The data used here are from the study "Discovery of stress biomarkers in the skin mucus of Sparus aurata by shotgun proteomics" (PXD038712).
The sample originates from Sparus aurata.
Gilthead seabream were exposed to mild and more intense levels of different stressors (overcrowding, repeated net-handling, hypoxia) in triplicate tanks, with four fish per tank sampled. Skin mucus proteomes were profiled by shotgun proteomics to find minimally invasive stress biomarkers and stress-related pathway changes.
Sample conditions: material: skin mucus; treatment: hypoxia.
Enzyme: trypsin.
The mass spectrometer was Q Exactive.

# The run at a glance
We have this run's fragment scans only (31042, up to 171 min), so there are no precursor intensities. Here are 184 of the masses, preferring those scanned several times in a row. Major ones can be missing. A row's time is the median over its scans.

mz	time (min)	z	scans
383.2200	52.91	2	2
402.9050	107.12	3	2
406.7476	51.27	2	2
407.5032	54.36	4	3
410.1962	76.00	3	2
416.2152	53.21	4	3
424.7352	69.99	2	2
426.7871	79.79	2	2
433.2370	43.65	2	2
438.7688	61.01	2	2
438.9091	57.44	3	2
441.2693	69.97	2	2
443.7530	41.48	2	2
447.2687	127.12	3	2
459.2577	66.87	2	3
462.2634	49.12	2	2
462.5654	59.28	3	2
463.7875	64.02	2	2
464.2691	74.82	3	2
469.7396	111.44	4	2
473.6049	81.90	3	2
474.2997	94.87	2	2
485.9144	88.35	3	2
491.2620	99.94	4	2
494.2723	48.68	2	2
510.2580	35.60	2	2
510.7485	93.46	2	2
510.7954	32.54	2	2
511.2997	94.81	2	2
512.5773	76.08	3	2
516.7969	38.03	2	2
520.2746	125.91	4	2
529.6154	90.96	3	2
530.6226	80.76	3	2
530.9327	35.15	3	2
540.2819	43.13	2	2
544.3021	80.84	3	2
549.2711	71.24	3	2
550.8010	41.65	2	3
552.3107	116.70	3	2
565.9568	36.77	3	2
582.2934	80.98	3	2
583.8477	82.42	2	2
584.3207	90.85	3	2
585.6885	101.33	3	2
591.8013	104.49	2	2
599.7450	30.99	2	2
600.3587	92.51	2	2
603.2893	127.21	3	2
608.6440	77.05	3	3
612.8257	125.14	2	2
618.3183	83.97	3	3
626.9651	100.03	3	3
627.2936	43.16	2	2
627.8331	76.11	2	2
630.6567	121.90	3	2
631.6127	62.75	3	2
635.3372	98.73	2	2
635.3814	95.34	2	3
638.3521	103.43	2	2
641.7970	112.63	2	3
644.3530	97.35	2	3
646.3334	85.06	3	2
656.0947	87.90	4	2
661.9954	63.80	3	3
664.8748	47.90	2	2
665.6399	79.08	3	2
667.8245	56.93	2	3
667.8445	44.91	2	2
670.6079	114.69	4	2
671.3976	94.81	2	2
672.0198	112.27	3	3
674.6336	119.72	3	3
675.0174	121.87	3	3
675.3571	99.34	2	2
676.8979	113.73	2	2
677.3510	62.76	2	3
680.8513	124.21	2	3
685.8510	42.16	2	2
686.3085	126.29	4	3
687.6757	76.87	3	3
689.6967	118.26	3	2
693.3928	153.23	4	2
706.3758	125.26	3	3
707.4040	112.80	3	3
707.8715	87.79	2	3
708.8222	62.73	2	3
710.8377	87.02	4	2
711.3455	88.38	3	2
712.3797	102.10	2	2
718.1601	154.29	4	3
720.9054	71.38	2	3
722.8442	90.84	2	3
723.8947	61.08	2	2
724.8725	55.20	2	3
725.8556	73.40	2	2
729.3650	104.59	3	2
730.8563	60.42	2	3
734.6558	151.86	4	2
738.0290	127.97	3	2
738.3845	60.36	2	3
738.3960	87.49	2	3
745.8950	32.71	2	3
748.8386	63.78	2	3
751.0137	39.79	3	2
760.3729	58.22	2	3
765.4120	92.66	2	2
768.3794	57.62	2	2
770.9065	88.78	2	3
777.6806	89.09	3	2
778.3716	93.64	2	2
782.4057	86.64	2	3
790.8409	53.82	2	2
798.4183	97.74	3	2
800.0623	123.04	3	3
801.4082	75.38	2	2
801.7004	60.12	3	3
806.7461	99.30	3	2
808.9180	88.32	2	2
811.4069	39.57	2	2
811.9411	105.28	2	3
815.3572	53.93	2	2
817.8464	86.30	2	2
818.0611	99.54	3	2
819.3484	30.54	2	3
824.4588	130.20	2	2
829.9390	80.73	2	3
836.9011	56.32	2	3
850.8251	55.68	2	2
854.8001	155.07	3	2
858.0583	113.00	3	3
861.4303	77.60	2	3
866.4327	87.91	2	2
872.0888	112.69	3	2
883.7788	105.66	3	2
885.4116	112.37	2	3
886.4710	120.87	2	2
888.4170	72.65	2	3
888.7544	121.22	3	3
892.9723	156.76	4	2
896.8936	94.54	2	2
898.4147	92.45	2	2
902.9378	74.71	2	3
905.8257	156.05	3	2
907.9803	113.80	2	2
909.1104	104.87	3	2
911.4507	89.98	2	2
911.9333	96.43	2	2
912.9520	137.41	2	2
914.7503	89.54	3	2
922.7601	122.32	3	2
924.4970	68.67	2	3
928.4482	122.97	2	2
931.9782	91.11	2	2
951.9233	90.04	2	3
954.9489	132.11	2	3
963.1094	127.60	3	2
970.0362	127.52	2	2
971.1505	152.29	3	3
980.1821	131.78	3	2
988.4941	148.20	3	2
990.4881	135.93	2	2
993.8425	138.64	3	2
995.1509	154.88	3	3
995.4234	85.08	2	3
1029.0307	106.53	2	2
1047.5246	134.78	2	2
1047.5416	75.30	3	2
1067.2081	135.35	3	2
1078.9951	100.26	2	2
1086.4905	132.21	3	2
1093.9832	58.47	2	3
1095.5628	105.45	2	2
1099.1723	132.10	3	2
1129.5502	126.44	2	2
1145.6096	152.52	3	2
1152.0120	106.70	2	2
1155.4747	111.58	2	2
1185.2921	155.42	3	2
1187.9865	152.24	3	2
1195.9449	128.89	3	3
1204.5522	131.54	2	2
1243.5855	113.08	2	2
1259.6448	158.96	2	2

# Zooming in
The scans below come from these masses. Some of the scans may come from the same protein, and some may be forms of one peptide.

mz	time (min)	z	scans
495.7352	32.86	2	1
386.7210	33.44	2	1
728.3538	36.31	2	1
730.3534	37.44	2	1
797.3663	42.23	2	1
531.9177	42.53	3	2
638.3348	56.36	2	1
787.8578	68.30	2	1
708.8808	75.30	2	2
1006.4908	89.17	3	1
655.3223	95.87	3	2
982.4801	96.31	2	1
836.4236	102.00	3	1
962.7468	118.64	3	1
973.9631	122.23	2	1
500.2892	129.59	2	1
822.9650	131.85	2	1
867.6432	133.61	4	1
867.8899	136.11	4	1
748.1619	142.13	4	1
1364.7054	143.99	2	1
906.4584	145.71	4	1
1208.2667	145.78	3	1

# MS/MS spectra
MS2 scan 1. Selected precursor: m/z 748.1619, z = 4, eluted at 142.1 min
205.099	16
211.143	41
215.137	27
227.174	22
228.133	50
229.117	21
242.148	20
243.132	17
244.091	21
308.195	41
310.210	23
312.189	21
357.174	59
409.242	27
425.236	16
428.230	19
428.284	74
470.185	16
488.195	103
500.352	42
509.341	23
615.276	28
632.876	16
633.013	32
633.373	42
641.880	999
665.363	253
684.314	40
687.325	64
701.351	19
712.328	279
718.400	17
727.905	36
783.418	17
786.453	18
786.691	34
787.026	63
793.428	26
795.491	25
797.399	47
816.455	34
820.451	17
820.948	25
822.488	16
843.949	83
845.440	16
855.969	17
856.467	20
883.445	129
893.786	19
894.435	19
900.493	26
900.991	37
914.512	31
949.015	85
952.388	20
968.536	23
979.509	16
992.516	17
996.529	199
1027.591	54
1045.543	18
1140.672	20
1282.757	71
Hits:
  AKPSSTDPVIPPITMGDPPIGFRDVLLR - 90%
Protein: Pyruvate carboxylase (PC, A0A671YZ76)
Ions assigned:
211.143  int. IP
215.137  int. IT
227.174  int. LL
308.195  y5^2
310.210  int. PVI
312.189  int. PIT
409.242  int. PPIT
425.236  int. DPVI
488.195  int. PSSTD
500.352  y4
615.276  int. PITMGD
632.876  y11-18^2
633.013  y17^3
633.373  y11-17^2
641.880  y11^2
665.363  y18^3
687.325  b7
727.905  y13^2
793.428  y14^2
843.949  y15^2
883.445  b9
894.435  b18-17^2
900.493  y16^2
900.991  y16^2 M+1
949.015  y17^2
968.536  a10
979.509  b10-17
996.529  b10
1282.757  y11

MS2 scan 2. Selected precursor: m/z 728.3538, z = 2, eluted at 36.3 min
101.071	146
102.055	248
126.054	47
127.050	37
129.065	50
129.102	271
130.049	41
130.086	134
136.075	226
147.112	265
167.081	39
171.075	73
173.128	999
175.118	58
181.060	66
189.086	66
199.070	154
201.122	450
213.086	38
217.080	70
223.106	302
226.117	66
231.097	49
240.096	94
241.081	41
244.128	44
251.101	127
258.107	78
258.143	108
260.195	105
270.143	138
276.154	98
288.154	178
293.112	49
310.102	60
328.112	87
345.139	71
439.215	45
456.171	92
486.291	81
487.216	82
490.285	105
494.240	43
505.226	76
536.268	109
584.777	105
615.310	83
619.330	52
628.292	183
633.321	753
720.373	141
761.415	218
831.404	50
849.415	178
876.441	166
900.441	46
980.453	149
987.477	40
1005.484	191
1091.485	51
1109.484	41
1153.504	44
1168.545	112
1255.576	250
Hits:
  SLSYEDKPPYEK - 99%
Protein: non-specific serine/threonine protein kinase (VRK1, A0A671XG79)
Ions assigned:
102.055  Imm-E
129.102  y1-18
130.086  y1-17
136.075  Imm-Y
147.112  y1
173.128  a2
201.122  b2
223.106  int. SY-28
244.128  int. DK
251.101  int. SY
258.143  y2-18
270.143  b3-18
276.154  y2
288.154  b3
293.112  int. YE
439.215  y3
487.216  int. PPYE
494.240  y8-18^2
536.268  y4
584.777  y9^2
615.310  y5-18
628.292  y10^2
633.321  y5
761.415  y6
876.441  y7
987.477  y8-18
1005.484  y8
1168.545  y9
1255.576  y10
Probably co-isolated: ESEQMETETELK [z=2] - b2 217.080, y2 260.195, y4 490.285, y5 619.330, y6 720.373, y7 849.415, y8 980.453

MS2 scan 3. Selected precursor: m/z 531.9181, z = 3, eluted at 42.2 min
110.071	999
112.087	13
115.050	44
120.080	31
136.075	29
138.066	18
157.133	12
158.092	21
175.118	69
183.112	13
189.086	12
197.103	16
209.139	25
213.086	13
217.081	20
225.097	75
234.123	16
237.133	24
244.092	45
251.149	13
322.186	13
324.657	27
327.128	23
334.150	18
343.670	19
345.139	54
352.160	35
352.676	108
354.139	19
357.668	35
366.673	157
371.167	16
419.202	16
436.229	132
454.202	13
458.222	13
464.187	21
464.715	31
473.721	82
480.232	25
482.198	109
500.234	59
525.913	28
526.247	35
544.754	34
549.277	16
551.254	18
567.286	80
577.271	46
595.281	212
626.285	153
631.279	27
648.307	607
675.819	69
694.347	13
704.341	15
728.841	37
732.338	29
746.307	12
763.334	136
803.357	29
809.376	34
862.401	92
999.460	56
Hits:
  HSEQIHVDPDNFR - 99%
Protein: Ba1 globin, like (HBE1, A0A671UM87)
Ions assigned:
110.071  Imm-H
112.087  Imm-R-17
120.080  Imm-F
158.092  y1-17
175.118  y1
189.086  int. SE-28
197.103  a2
209.139  int. HV-28
213.086  int. DP
217.081  int. SE
225.097  b2
237.133  int. HV
251.149  int. IH
322.186  y2
324.657  y5^2
327.128  int. PDN
345.139  int. SEQ
352.160  int. HVD
354.139  b3
357.668  b6-18^2
366.673  b6^2
419.202  y3-17
436.229  y3
454.202  a4
458.222  int. SEQI
464.187  b4-18
464.715  b8-18^2
473.721  b8^2
482.198  b4
500.234  y8^2
525.913  parent-18^3
526.247  parent-18^3 M+1
551.254  y4
567.286  a5
577.271  b5-18
595.281  b5
631.279  y5-17
648.307  y5
704.341  a6
728.841  y12^2
732.338  b6
746.307  y6-17
763.334  y6
862.401  y7
999.460  y8

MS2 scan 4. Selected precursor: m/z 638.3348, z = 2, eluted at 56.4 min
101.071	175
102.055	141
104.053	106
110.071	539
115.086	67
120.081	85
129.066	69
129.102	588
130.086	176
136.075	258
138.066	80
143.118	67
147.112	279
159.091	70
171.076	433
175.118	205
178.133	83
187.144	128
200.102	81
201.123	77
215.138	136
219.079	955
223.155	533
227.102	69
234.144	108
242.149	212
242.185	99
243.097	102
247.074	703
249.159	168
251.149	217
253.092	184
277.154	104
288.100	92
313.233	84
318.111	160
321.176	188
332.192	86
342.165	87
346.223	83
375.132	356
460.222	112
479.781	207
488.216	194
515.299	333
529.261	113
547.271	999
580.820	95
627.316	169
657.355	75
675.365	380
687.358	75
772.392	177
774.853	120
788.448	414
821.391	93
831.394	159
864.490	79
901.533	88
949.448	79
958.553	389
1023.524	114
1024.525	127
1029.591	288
Hits:
  DMAGLLKPESSK - 99%
Protein: Pyruvate carboxylase (PC, A0A671YZ76)
Ions assigned:
101.071  int. AG-28
102.055  Imm-E
104.053  Imm-M
129.066  int. AG
129.102  y1-18
130.086  y1-17
147.112  y1
219.079  a2
227.102  int. PE
234.144  y2
242.149  int. AGL
242.185  int. LK
247.074  b2
318.111  b3
321.176  y3
375.132  b4
460.222  a5
479.781  y9^2
488.216  b5
515.299  y10^2
529.261  y5-18
547.271  y5
580.820  y11^2
657.355  y6-18
675.365  y6
788.448  y7
901.533  y8
958.553  y9
1029.591  y10

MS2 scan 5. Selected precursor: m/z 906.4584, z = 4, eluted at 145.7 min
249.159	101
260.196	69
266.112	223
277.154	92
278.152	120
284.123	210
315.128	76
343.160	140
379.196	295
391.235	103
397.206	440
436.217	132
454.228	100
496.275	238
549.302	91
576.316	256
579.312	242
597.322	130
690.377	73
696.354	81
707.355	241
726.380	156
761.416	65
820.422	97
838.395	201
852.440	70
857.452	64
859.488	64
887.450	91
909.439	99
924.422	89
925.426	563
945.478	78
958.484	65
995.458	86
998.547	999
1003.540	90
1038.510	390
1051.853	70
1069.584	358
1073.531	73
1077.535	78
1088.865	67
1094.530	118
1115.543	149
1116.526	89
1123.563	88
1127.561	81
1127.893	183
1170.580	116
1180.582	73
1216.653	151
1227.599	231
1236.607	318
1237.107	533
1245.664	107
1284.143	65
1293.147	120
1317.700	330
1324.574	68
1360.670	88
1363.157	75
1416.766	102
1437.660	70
Hits:
  EIVQDVTLHDLDVANARPQGGQDILSMMGQLMK - 99%
Protein: RuvB-like helicase (RUVBL1, A0A671W2D9)
Ions assigned:
278.152  y2
343.160  int. VQD
391.235  y3
576.316  y5
707.355  y6
838.395  y7
925.426  y8
945.478  b17^2
1038.510  y9
1051.853  y29^3
1073.531  y20^2
1077.535  b20-18^2
1094.530  y30^3
1127.561  y31^3
1127.893  y31^3 M+1
1170.580  b22-17^2
1180.582  y22^2
1227.599  b23-18^2
1236.607  b23^2
1237.107  y23^2
1284.143  b24-18^2
1293.147  b24^2
1360.670  b12-18
1363.157  y25^2

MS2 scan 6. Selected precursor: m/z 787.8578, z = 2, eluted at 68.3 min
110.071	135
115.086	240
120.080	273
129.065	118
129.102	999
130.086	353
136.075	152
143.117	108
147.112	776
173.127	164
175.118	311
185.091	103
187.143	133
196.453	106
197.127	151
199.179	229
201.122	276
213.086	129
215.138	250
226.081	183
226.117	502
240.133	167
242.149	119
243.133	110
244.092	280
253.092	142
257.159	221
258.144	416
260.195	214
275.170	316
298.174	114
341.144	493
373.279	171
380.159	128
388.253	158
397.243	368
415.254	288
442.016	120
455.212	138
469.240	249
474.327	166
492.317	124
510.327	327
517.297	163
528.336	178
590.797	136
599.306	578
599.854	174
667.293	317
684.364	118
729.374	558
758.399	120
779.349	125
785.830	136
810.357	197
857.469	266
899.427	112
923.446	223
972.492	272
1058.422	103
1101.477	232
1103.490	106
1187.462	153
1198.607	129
Hits:
  C[Pyro-carbamidomethyl]FSPQDKPDEIQK - 70%
Protein: non-specific serine/threonine protein kinase (VRK1, A0A671XG79), if the peptide is right
Ions assigned:
120.080  Imm-F
129.102  y1-18
130.086  y1-17
147.112  y1
257.159  y2-18
258.144  y2-17
275.170  y2
341.144  int. PQD
388.253  y3
455.212  int. PDEI
469.240  int. PQDK
517.297  y4
590.797  y10-17^2
599.306  y10^2
729.374  y6
779.349  parent-17^2
857.469  y7
972.492  y8
1058.422  b9
1187.462  b10

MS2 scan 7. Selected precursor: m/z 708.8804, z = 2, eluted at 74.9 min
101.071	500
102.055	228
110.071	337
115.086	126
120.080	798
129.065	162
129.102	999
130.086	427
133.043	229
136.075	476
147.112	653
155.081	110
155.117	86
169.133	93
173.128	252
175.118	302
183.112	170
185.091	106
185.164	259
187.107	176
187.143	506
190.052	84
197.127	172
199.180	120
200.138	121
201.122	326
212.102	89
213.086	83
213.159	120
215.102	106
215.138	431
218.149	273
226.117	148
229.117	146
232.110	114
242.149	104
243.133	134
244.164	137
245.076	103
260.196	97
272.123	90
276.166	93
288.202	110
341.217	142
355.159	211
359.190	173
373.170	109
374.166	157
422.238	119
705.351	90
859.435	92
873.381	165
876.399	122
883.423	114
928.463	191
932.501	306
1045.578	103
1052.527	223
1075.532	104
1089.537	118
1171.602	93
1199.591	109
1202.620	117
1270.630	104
Hits:
  DVLLRDGPEGFAK - 99%
Protein: Pyruvate carboxylase (PC, A0A671YZ76)
Ions assigned:
102.055  Imm-E
120.080  Imm-F
129.102  y1-18
130.086  y1-17
147.112  y1
187.107  a2
200.138  y2-18
201.122  y2-17
215.102  b2
218.149  y2
422.238  y4
705.351  y7
1052.527  b10
1171.602  a11
1199.591  b11
1270.630  b12
Probably co-isolated: GDVTITNDGATILK [z=2] - y2 260.196, b3 272.123, b4 373.170, y9 932.501, y10 1045.578

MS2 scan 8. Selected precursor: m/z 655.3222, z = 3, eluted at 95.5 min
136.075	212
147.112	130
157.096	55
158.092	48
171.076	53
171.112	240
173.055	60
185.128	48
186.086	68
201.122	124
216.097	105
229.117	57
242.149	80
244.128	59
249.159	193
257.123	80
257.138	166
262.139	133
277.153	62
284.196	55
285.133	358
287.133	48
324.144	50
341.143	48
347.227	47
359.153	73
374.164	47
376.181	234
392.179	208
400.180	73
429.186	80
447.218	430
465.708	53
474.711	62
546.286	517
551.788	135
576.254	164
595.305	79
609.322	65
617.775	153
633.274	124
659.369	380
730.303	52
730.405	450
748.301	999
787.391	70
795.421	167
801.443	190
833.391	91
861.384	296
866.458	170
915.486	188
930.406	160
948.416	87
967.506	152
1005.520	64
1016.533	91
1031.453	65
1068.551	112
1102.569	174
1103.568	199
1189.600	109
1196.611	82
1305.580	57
Hits:
  HFSGFGDISTNAAIVANDK - 99%
Protein: a variant or close relative of Ba1 globin, like (HBE1, A0A671UM87)
Ions assigned:
147.112  y1
158.092  int. NA-28
171.112  int. VA
173.055  int. GD
185.128  int. AI
186.086  int. NA
201.122  int. IS
216.097  int. TN
229.117  int. DI
244.128  y2-18
257.123  int. NAA
257.138  a2
262.139  y2
284.196  int. AIV
285.133  b2
287.133  int. TNA
359.153  y3-17
374.164  int. STNA
376.181  y3
400.180  int. VAND
429.186  b4
447.218  y4
465.708  b9-18^2
474.711  b9^2
546.286  y5
576.254  b5
617.775  b12^2
633.274  b6
659.369  y6
730.405  y7
748.301  b7
801.443  y8
833.391  a8
861.384  b8
915.486  y9
930.406  b9-18
948.416  b9
1016.533  y10
1031.453  b10-18
1103.568  y11
1305.580  b13

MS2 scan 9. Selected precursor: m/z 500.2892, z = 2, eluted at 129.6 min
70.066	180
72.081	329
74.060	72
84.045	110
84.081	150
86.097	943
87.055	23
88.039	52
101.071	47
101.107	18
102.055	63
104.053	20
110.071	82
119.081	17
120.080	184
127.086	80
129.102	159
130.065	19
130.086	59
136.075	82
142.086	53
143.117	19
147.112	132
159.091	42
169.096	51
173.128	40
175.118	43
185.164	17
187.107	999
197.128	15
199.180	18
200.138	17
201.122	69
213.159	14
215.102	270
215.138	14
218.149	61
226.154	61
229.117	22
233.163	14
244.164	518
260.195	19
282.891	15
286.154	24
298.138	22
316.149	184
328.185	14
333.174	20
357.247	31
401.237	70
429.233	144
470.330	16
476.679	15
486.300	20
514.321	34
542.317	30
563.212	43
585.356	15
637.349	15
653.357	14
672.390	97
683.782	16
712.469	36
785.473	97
Hits:
  DVLSDLIPK - 99%
Protein: Citrate synthase (CS, A0A0B4KJH3)
Ions assigned:
70.066  Imm-P
72.081  Imm-V
84.081  Imm-K-17
86.097  Imm-L/I
88.039  a1
101.107  Imm-K
129.102  y1-18
130.086  y1-17
147.112  y1
173.128  int. LS-28
185.164  int. VL-28
187.107  a2
201.122  int. LS
213.159  int. VL
215.102  b2
226.154  y2-18
229.117  int. DL
244.164  y2
298.138  int. LSD-18
316.149  int. LSD
328.185  b3
357.247  y3
429.233  int. LSDL
470.330  y4
585.356  y5
672.390  y6
785.473  y7

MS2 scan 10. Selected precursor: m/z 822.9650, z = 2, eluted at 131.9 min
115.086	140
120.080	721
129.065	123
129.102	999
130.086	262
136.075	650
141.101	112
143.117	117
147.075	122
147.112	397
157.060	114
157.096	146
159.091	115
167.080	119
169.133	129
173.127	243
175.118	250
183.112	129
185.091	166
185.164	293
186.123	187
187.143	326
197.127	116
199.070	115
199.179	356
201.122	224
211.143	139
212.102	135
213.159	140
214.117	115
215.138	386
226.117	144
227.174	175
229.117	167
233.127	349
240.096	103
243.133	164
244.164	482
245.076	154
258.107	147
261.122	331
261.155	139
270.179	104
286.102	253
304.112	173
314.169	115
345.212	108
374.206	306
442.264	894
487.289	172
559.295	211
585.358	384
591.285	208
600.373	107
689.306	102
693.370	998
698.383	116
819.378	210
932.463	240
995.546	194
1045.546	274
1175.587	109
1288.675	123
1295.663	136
Hits:
  LLPYLLLNSTGTDPK - 98%
Protein: Refilin A (RFLNA, A0A671TEQ9)
Ions assigned:
129.102  y1-18
130.086  y1-17
136.075  Imm-Y
147.112  y1
199.179  a2
227.174  b2
244.164  y2
374.206  int. LPY
487.289  b4
600.373  b5
819.378  y8
932.463  y9
1045.546  y10

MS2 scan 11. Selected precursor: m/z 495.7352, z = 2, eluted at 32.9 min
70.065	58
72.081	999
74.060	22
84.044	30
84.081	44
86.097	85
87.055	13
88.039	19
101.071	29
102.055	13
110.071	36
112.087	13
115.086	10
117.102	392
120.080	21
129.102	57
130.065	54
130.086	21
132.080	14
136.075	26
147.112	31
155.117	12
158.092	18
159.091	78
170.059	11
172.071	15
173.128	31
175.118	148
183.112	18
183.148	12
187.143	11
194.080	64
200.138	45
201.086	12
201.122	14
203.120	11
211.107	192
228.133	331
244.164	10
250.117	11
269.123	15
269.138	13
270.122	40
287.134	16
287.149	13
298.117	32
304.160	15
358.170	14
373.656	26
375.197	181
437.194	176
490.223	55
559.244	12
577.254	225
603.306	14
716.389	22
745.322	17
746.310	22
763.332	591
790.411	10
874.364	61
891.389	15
Hits:
  VQWSDAER - 99%
Protein: a variant or close relative of Ba1 globin, like (HBE1, A0A671UM87)
Ions assigned:
72.081  Imm-V
84.044  Imm-E-18
88.039  Imm-D
101.071  Imm-Q
102.055  Imm-E
112.087  Imm-R-17
158.092  y1-17
159.091  Imm-W
175.118  y1
200.138  a2
201.086  int. AE
211.107  b2-17
228.133  b2
287.134  y2-17
304.160  y2
358.170  y3-17
373.656  y6-17^2
375.197  y3
437.194  y7-18^2
490.223  y4
559.244  y5-18
577.254  y5
745.322  y6-18
746.310  y6-17
763.332  y6
874.364  y7-17
891.389  y7

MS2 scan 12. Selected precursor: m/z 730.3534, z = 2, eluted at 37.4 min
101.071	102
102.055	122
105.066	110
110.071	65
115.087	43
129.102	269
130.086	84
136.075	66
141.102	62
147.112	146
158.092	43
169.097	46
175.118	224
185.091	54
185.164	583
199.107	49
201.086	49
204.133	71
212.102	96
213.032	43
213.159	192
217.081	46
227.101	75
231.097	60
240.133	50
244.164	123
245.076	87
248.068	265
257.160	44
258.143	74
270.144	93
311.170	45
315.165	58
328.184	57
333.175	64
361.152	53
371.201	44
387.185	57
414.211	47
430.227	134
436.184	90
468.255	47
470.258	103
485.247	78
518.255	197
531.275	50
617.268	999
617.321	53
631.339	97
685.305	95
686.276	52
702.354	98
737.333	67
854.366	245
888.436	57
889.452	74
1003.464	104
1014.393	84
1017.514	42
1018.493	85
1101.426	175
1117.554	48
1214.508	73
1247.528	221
Hits:
  LVDEDEQLGQEGK - 90%
Protein: Sp3a transcription factor (SP3, A0A671YHW2)
Ions assigned:
101.071  Imm-Q
102.055  Imm-E
129.102  y1-18
130.086  y1-17
147.112  y1
185.164  a2
204.133  y2
213.159  b2
315.165  y3-18
328.184  b3
333.175  y3
518.255  y5
631.339  y6
888.436  y8
1003.464  y9
1247.528  y11
Probably co-isolated: SC[Carbamidomethyl]LSC[Carbamidomethyl]PASYC[Carbamidomethyl]EK [z=2] - b2 248.068, b3 361.152, y3 436.184, y5 686.276, y7 854.366, y8 1014.393, y9 1101.426, y10 1214.508

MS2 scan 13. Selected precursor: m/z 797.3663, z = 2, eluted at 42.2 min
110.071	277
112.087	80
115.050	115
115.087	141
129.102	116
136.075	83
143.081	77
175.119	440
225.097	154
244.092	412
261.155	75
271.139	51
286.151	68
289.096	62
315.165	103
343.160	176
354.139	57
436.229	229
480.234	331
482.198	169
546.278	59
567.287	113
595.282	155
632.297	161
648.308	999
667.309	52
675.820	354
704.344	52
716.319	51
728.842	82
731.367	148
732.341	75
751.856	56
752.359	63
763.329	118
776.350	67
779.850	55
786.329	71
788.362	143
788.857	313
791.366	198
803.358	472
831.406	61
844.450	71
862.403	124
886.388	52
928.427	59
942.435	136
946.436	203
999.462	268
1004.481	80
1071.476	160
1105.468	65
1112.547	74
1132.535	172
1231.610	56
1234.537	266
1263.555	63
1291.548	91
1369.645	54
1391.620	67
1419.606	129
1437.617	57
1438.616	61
The same neutral mass as scan 3, in a different charge state and at about the same time. Recurring here: scan 3's b6, y1, y3, y5, y6, y7, y8 and y12^2.
Hits:
  HSEQIHVDPDNFR - 90%
Protein: Ba1 globin, like (HBE1, A0A671UM87)
Ions assigned:
110.071  Imm-H
112.087  Imm-R-17
175.119  y1
225.097  b2
354.139  b3
436.229  y3
482.198  b4
567.287  a5
595.282  b5
648.308  y5
704.344  a6
728.842  y12^2
732.341  b6
763.329  y6
788.362  parent-18^2
788.857  parent-17^2
831.406  b7
862.403  y7
928.427  b8-18
946.436  b8
999.462  y8
1112.547  y9
1369.645  y11

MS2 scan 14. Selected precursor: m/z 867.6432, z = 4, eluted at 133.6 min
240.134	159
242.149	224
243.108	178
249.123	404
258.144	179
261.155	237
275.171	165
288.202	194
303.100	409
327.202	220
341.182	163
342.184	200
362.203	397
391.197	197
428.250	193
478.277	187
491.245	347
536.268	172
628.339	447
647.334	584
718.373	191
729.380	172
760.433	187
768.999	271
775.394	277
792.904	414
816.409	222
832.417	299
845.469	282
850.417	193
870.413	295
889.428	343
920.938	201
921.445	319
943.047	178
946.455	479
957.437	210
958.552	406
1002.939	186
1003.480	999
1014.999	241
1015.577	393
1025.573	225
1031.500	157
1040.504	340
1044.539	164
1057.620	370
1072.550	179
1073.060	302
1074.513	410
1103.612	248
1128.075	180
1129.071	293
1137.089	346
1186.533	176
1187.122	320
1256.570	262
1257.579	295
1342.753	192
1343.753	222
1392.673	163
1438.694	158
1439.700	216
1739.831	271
Hits:
  QLPDKWQHDMFDNGFSGFNGAAGGGGGAGVETGGK selected as M+1 - 40%
  QLPDKWQHDMFDN[Deamidated]GFSGFNGAAGGGGGAGVETGGK - 30%
  QLPDKWQHDMFDNGFSGFN[Deamidated]GAAGGGGGAGVETGGK - 15%
Protein: Aly/REF export factor (ALYREF, A0A671YM08)
Ions assigned (top candidate):
242.149  b2
243.108  int. NGA
261.155  y3
341.182  int. PDK
362.203  y4
491.245  y5
647.334  y7
718.373  y8
775.394  y9
832.417  y10
889.428  y11
946.455  y12
1003.480  y13
1074.513  y14

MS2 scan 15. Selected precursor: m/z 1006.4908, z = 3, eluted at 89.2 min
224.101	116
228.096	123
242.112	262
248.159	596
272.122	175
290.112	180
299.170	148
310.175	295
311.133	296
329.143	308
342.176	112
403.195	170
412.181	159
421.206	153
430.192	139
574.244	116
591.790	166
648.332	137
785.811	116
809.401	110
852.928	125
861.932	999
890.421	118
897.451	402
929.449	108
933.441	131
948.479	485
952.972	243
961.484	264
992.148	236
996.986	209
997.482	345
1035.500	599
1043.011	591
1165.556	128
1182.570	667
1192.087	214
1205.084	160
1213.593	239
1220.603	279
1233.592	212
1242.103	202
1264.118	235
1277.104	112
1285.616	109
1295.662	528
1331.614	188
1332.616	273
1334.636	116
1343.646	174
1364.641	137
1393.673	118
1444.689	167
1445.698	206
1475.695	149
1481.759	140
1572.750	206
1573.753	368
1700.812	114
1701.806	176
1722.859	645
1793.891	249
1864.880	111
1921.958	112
Hits: unknown

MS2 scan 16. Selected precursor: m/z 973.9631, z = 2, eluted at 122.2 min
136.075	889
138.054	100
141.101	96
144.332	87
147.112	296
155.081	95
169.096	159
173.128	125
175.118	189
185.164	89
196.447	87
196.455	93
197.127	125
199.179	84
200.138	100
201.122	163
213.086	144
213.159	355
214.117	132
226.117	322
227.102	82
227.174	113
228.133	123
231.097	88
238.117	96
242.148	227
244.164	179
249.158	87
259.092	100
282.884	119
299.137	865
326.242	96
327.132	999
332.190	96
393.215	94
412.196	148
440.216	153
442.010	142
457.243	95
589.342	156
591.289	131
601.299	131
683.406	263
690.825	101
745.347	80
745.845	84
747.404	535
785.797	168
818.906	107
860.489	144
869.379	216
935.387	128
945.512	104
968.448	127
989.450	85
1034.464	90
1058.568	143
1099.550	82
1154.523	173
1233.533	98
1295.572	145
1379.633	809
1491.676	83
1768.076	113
Hits:
  YYIQPQWVYDC[Carbamidomethyl]VNAK - 99%
Protein: Pescadillo homolog (PES1, A0A671Y8U4)
Ions assigned:
136.075  Imm-Y
147.112  y1
200.138  y2-18
201.122  y2-17
214.117  int. VN
226.117  int. QP
242.148  int. IQ
299.137  a2
327.132  b2
332.190  y3
412.196  int. PQW
440.216  b3
591.289  y5
745.347  y12-18^2
745.845  y12-18^2 M+1
869.379  y7
968.448  y8
1154.523  y9
1379.633  y11

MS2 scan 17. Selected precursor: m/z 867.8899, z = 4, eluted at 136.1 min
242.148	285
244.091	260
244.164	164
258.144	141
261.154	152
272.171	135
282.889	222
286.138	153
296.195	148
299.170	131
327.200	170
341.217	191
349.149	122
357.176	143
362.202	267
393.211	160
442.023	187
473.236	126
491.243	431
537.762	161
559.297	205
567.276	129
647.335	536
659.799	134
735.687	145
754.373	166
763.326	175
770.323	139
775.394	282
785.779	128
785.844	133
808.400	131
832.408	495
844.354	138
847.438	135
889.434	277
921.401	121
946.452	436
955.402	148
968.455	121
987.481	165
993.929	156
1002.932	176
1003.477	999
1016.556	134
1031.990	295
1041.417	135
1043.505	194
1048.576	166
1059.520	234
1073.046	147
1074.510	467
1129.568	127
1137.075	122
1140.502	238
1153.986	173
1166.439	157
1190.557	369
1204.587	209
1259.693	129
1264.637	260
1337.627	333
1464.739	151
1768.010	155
Hits:
  QLPDKWQHDMFDN[Deamidated]GFSGFNGAAGGGGGAGVETGGK selected as M+1 - 55%
  QLPDKWQHDMFDNGFSGFN[Deamidated]GAAGGGGGAGVETGGK selected as M+1 - 25%
Protein: Aly/REF export factor (ALYREF, A0A671YM08)
Ions assigned (top candidate):
242.148  b2
261.154  y3
286.138  int. GVE
349.149  int. GFSG
357.176  int. AGVE
362.202  y4
473.236  y5-18
491.243  y5
537.762  y14^2
647.335  y7
775.394  y9
832.408  y10
889.434  y11
946.452  y12
993.929  b17-18^2
1002.932  b17^2
1003.477  y13
1074.510  y14

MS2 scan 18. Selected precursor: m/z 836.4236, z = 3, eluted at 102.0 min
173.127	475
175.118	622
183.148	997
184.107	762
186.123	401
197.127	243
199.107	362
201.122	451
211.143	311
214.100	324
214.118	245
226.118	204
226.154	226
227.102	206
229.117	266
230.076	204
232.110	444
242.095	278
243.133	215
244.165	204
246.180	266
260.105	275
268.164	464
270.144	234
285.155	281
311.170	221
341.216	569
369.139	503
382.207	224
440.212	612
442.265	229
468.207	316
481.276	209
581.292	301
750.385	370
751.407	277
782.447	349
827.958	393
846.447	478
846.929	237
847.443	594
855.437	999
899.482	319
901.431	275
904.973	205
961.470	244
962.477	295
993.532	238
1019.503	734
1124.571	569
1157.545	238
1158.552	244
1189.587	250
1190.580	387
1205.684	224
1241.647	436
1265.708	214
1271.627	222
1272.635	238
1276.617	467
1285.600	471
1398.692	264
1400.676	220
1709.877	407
Hits:
  QMPIGGDVPTLLQQQNHC[Carbamidomethyl]TTLR - 90%
Protein: Utrophin (utrn, A0A671WSN0)
Ions assigned:
175.118  y1
186.123  y3-18^2
230.076  int. GGD
232.110  a2
242.095  b2-18
260.105  b2
268.164  int. PIG
440.212  int. PIGGD
846.929  y14-17^2
855.437  y14^2
901.431  y7
904.973  y15^2
962.477  y16^2
1019.503  y18^2
1124.571  y20^2
1157.545  y9
1158.552  b21-17^2
1285.600  y10
1398.692  y11
1709.877  y14

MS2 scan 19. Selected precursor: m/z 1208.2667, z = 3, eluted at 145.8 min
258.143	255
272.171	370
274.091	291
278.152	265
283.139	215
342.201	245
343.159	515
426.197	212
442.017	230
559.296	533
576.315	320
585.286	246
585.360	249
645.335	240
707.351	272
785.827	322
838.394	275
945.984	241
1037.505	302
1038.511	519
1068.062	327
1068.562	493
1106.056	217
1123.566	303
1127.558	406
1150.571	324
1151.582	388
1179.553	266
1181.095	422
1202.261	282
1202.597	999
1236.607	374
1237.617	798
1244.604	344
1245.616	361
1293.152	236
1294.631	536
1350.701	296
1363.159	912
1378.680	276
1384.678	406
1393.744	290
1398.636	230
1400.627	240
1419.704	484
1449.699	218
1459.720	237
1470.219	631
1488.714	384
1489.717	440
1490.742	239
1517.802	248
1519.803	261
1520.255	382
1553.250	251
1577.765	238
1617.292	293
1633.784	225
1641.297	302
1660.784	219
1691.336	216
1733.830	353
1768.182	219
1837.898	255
Same neutral mass as scan 5, in a different charge state and at about the same time. Recurring here: scan 5's b24^2, y2, y5, y6, y7, y9, y25^2 and y31^3.
Hits:
  EIVQDVTLHDLDVANARPQGGQDILSMMGQLMK - 90%
Protein: RuvB-like helicase (RUVBL1, A0A671W2D9)
Ions assigned:
278.152  y2
283.139  int. PQG
342.201  b3
343.159  int. VQD
576.315  y5
585.286  b5
707.351  y6
838.394  y7
1038.511  y9
1106.056  b21-18^2
1127.558  y31^3
1150.571  b10
1151.582  b10 M+1
1202.261  parent-18^3
1202.597  parent-17^3
1236.607  b23^2
1293.152  b24^2
1294.631  y24^2
1363.159  y25^2
1378.680  b12
1384.678  b26-17^2
1419.704  y26^2
1470.219  y27^2
1641.297  y30^2
1733.830  y16

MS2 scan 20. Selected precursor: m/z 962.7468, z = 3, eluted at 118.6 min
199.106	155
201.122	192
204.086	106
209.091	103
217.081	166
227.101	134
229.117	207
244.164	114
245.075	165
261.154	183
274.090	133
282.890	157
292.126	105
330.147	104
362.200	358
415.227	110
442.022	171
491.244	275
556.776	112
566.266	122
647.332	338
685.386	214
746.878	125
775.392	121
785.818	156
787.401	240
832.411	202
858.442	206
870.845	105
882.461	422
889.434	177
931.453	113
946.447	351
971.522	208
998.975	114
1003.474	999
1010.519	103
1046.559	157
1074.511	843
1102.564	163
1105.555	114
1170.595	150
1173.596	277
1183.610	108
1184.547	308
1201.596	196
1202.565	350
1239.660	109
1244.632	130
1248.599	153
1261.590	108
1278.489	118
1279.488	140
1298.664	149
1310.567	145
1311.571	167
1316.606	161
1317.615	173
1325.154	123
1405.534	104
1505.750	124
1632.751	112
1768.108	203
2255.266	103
Hits:
  WQHDMFDNGFSGFNGAAGGGGGAGVETGGK selected as M+1 - 70%
  WQHDMFDNGFSGFN[Deamidated]GAAGGGGGAGVETGGK - 10%
  WQHDMFDN[Deamidated]GFSGFNGAAGGGGGAGVETGGK - 5%
Protein: Aly/REF export factor (ALYREF, A0A671YM08)
Ions assigned (top candidate):
201.122  int. VE-28
229.117  int. VE
261.154  y3
292.126  int. GFS
362.200  y4
491.244  y5
647.332  y7
775.392  y9
832.411  y10
870.845  b15^2
889.434  y11
946.447  y12
1003.474  y13
1074.511  y14
1184.547  y16-18
1202.565  y16
1278.489  b10
1279.488  b10 M+1
1316.606  y17
1317.615  y17 M+1
1405.534  b12-17

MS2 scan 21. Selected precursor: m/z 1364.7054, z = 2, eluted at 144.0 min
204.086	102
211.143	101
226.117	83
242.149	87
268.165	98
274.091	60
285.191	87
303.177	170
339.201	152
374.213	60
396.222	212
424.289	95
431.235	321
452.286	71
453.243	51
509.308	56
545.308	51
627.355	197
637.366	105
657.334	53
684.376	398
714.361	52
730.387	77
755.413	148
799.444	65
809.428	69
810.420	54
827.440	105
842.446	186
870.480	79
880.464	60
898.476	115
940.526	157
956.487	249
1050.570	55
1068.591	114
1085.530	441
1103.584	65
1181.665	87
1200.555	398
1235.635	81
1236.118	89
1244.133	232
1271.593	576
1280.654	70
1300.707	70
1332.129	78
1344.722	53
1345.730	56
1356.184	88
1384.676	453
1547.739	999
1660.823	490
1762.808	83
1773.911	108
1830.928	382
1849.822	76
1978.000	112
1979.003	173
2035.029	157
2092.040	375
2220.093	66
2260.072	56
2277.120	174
Hits:
  LGAPIGQGGFGLIYLADENSAGPVGAGAR - 99%
Protein: non-specific serine/threonine protein kinase (VRK1, A0A671XG79)
Ions assigned:
211.143  int. PI
226.117  int. GAP
242.149  b3
268.165  int. PIG
303.177  y3
339.201  b4
374.213  y4
396.222  int. PIGQ
424.289  a5
431.235  y5
452.286  b5
453.243  int. PIGQG
509.308  b6
627.355  y7
637.366  b7
684.376  y8
755.413  y9
842.446  y10
870.480  a10
880.464  b10-18
898.476  b10
956.487  y11
1050.570  b12-18
1085.530  y12
1181.665  b13
1200.555  y13
1244.133  y26^2
1271.593  y14
1344.722  b14
1345.730  b14 M+1
1356.184  parent-17^2
1384.676  y15
1547.739  y16
1660.823  y17
1773.911  y18
1830.928  y19
1978.000  y20
1979.003  y20 M+1
2035.029  y21
2092.040  y22
2220.093  y23
2260.072  y24-17
2277.120  y24

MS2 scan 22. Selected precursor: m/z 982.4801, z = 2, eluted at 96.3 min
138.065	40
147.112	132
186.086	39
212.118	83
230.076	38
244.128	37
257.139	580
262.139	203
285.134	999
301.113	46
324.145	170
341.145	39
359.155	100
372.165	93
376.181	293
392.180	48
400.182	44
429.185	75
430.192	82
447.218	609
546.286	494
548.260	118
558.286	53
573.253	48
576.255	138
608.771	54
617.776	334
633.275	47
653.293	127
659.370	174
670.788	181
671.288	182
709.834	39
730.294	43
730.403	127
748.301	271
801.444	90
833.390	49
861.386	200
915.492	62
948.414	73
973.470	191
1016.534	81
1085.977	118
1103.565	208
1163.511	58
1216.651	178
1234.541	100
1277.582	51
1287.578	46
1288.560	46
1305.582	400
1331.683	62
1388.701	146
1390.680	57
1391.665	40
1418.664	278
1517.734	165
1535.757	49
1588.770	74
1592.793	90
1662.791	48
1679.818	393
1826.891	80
Same neutral mass as scan 8, at another charge. Shared peaks include that scan's y4, y5, y6, y7, y8, y9, y10 and y11.
Hits:
  HFSGFGDISTNAAIVANDK - 99%
Protein: a variant or close relative of Ba1 globin, like (HBE1, A0A671UM87)
Ions assigned:
147.112  y1
186.086  int. NA
230.076  int. ND
244.128  y2-18
257.139  a2
262.139  y2
285.134  b2
301.113  int. AND
359.155  y3-17
372.165  b3
376.181  y3
400.182  int. VAND
429.185  b4
430.192  y4-17
447.218  y4
546.286  y5
548.260  a5
573.253  b11-18^2
576.255  b5
608.771  b12-18^2
617.776  b12^2
633.275  b6
653.293  b13^2
659.370  y6
709.834  b14^2
730.294  b7-18
730.403  y7
748.301  b7
801.444  y8
833.390  a8
861.386  b8
915.492  y9
948.414  b9
973.470  parent-18^2
1016.534  y10
1103.565  y11
1163.511  b11
1216.651  y12
1234.541  b12
1277.582  a13
1287.578  b13-18
1288.560  b13-17
1305.582  b13
1331.683  y13
1388.701  y14
1418.664  b14
1517.734  b15
1535.757  y15
1588.770  b16
1592.793  y16
1662.791  y17-17
1679.818  y17
1826.891  y18

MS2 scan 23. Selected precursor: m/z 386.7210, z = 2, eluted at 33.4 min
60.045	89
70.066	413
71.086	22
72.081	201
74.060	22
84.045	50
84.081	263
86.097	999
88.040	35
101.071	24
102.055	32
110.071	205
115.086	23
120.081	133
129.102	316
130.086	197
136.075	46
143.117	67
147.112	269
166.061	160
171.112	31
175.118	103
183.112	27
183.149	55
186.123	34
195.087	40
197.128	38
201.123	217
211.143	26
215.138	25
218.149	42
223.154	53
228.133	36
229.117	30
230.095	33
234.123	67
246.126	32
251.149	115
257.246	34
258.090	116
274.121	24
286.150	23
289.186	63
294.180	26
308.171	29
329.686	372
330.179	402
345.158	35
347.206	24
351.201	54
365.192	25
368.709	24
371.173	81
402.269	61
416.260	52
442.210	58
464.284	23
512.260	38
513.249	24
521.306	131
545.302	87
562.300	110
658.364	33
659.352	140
Hits:
  LPC[Carbamidomethyl]IAAK - 90%
Protein: Citrate synthase (CS, A0A0B4KJH3)
Ions assigned:
70.066  Imm-P
84.081  Imm-K-17
86.097  Imm-L/I
129.102  y1-18
130.086  y1-17
147.112  y1
183.149  a2
201.123  y2-17
211.143  b2
218.149  y2
230.095  int. PC[Carbamidomethyl]-28
246.126  int. C[Carbamidomethyl]I-28
258.090  int. PC[Carbamidomethyl]
274.121  int. C[Carbamidomethyl]I
289.186  y3
330.179  y6^2
345.158  int. C[Carbamidomethyl]IA
371.173  b3
402.269  y4
442.210  int. PC[Carbamidomethyl]IA
513.249  int. PC[Carbamidomethyl]IAA
562.300  y5
659.352  y6

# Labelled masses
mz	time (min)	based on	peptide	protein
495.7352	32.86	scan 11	VQWSDAER	a variant or close relative of HBE1
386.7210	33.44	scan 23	LPC[Carbamidomethyl]IAAK	Citrate synthase (A0A0B4KJH3)
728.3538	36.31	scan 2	SLSYEDKPPYEK	VRK1
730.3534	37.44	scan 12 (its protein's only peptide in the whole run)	LVDEDEQLGQEGK	SP3 (rests on one peptide)
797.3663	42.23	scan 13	HSEQIHVDPDNFR	HBE1
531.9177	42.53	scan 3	HSEQIHVDPDNFR	HBE1
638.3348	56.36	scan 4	DMAGLLKPESSK	Pyruvate carboxylase (A0A671YZ76)
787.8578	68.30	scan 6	C[Pyro-carbamidomethyl]FSPQDKPDEIQK (uncertain)	VRK1, if the peptide is right
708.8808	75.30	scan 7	DVLLRDGPEGFAK	Pyruvate carboxylase (A0A671YZ76)
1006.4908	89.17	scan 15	unlabelled	-
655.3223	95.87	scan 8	HFSGFGDISTNAAIVANDK	a variant or close relative of HBE1
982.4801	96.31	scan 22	HFSGFGDISTNAAIVANDK	a variant or close relative of HBE1
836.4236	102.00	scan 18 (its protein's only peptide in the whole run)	QMPIGGDVPTLLQQQNHC[Carbamidomethyl]TTLR	utrn (rests on one peptide)
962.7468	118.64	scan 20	WQHDMFDNGFSGFNGAAGGGGGAGVETGGK selected as M+1 (modification uncertain)	ALYREF
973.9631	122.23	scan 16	YYIQPQWVYDC[Carbamidomethyl]VNAK	PES1
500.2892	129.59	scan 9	DVLSDLIPK	Citrate synthase (A0A0B4KJH3)
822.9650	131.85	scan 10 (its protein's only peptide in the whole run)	LLPYLLLNSTGTDPK	RFLNA (rests on one peptide)
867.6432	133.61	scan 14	QLPDKWQHDMFDNGFSGFNGAAGGGGGAGVETGGK selected as M+1 (uncertain)	ALYREF
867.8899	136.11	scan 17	QLPDKWQHDMFDN[Deamidated]GFSGFNGAAGGGGGAGVETGGK selected as M+1 (uncertain)	ALYREF
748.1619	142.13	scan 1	AKPSSTDPVIPPITMGDPPIGFRDVLLR	Pyruvate carboxylase (A0A671YZ76)
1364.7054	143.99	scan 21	LGAPIGQGGFGLIYLADENSAGPVGAGAR	VRK1
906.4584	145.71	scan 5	EIVQDVTLHDLDVANARPQGGQDILSMMGQLMK	RUVBL1
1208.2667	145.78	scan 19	EIVQDVTLHDLDVANARPQGGQDILSMMGQLMK	RUVBL1

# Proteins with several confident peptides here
- Scans 1, 4 and 7: 3 peptides of Pyruvate carboxylase (PC, A0A671YZ76). These scans cover residues 527-562 and 749-760 of its 1186 residues.
- Scans 2 and 21: 2 peptides of non-specific serine/threonine protein kinase (VRK1, A0A671XG79). These scans cover residues 39-67 and 308-319 of its 438 residues. Scan 6 may belong here too.
- Scans 3, 8, 11, 13 and 22: 3 peptides of Ba1 globin, like (HBE1, A0A671UM87) or of its close relatives.
- Scans 9 and 23: 2 peptides of Citrate synthase (CS, A0A0B4KJH3). These scans cover residues 38-46 and 212-218 of its 469 residues.
- Scans 14, 17 and 20: 2 peptides of Aly/REF export factor (ALYREF, A0A671YM08). These scans cover residues 84-118 of its 272 residues.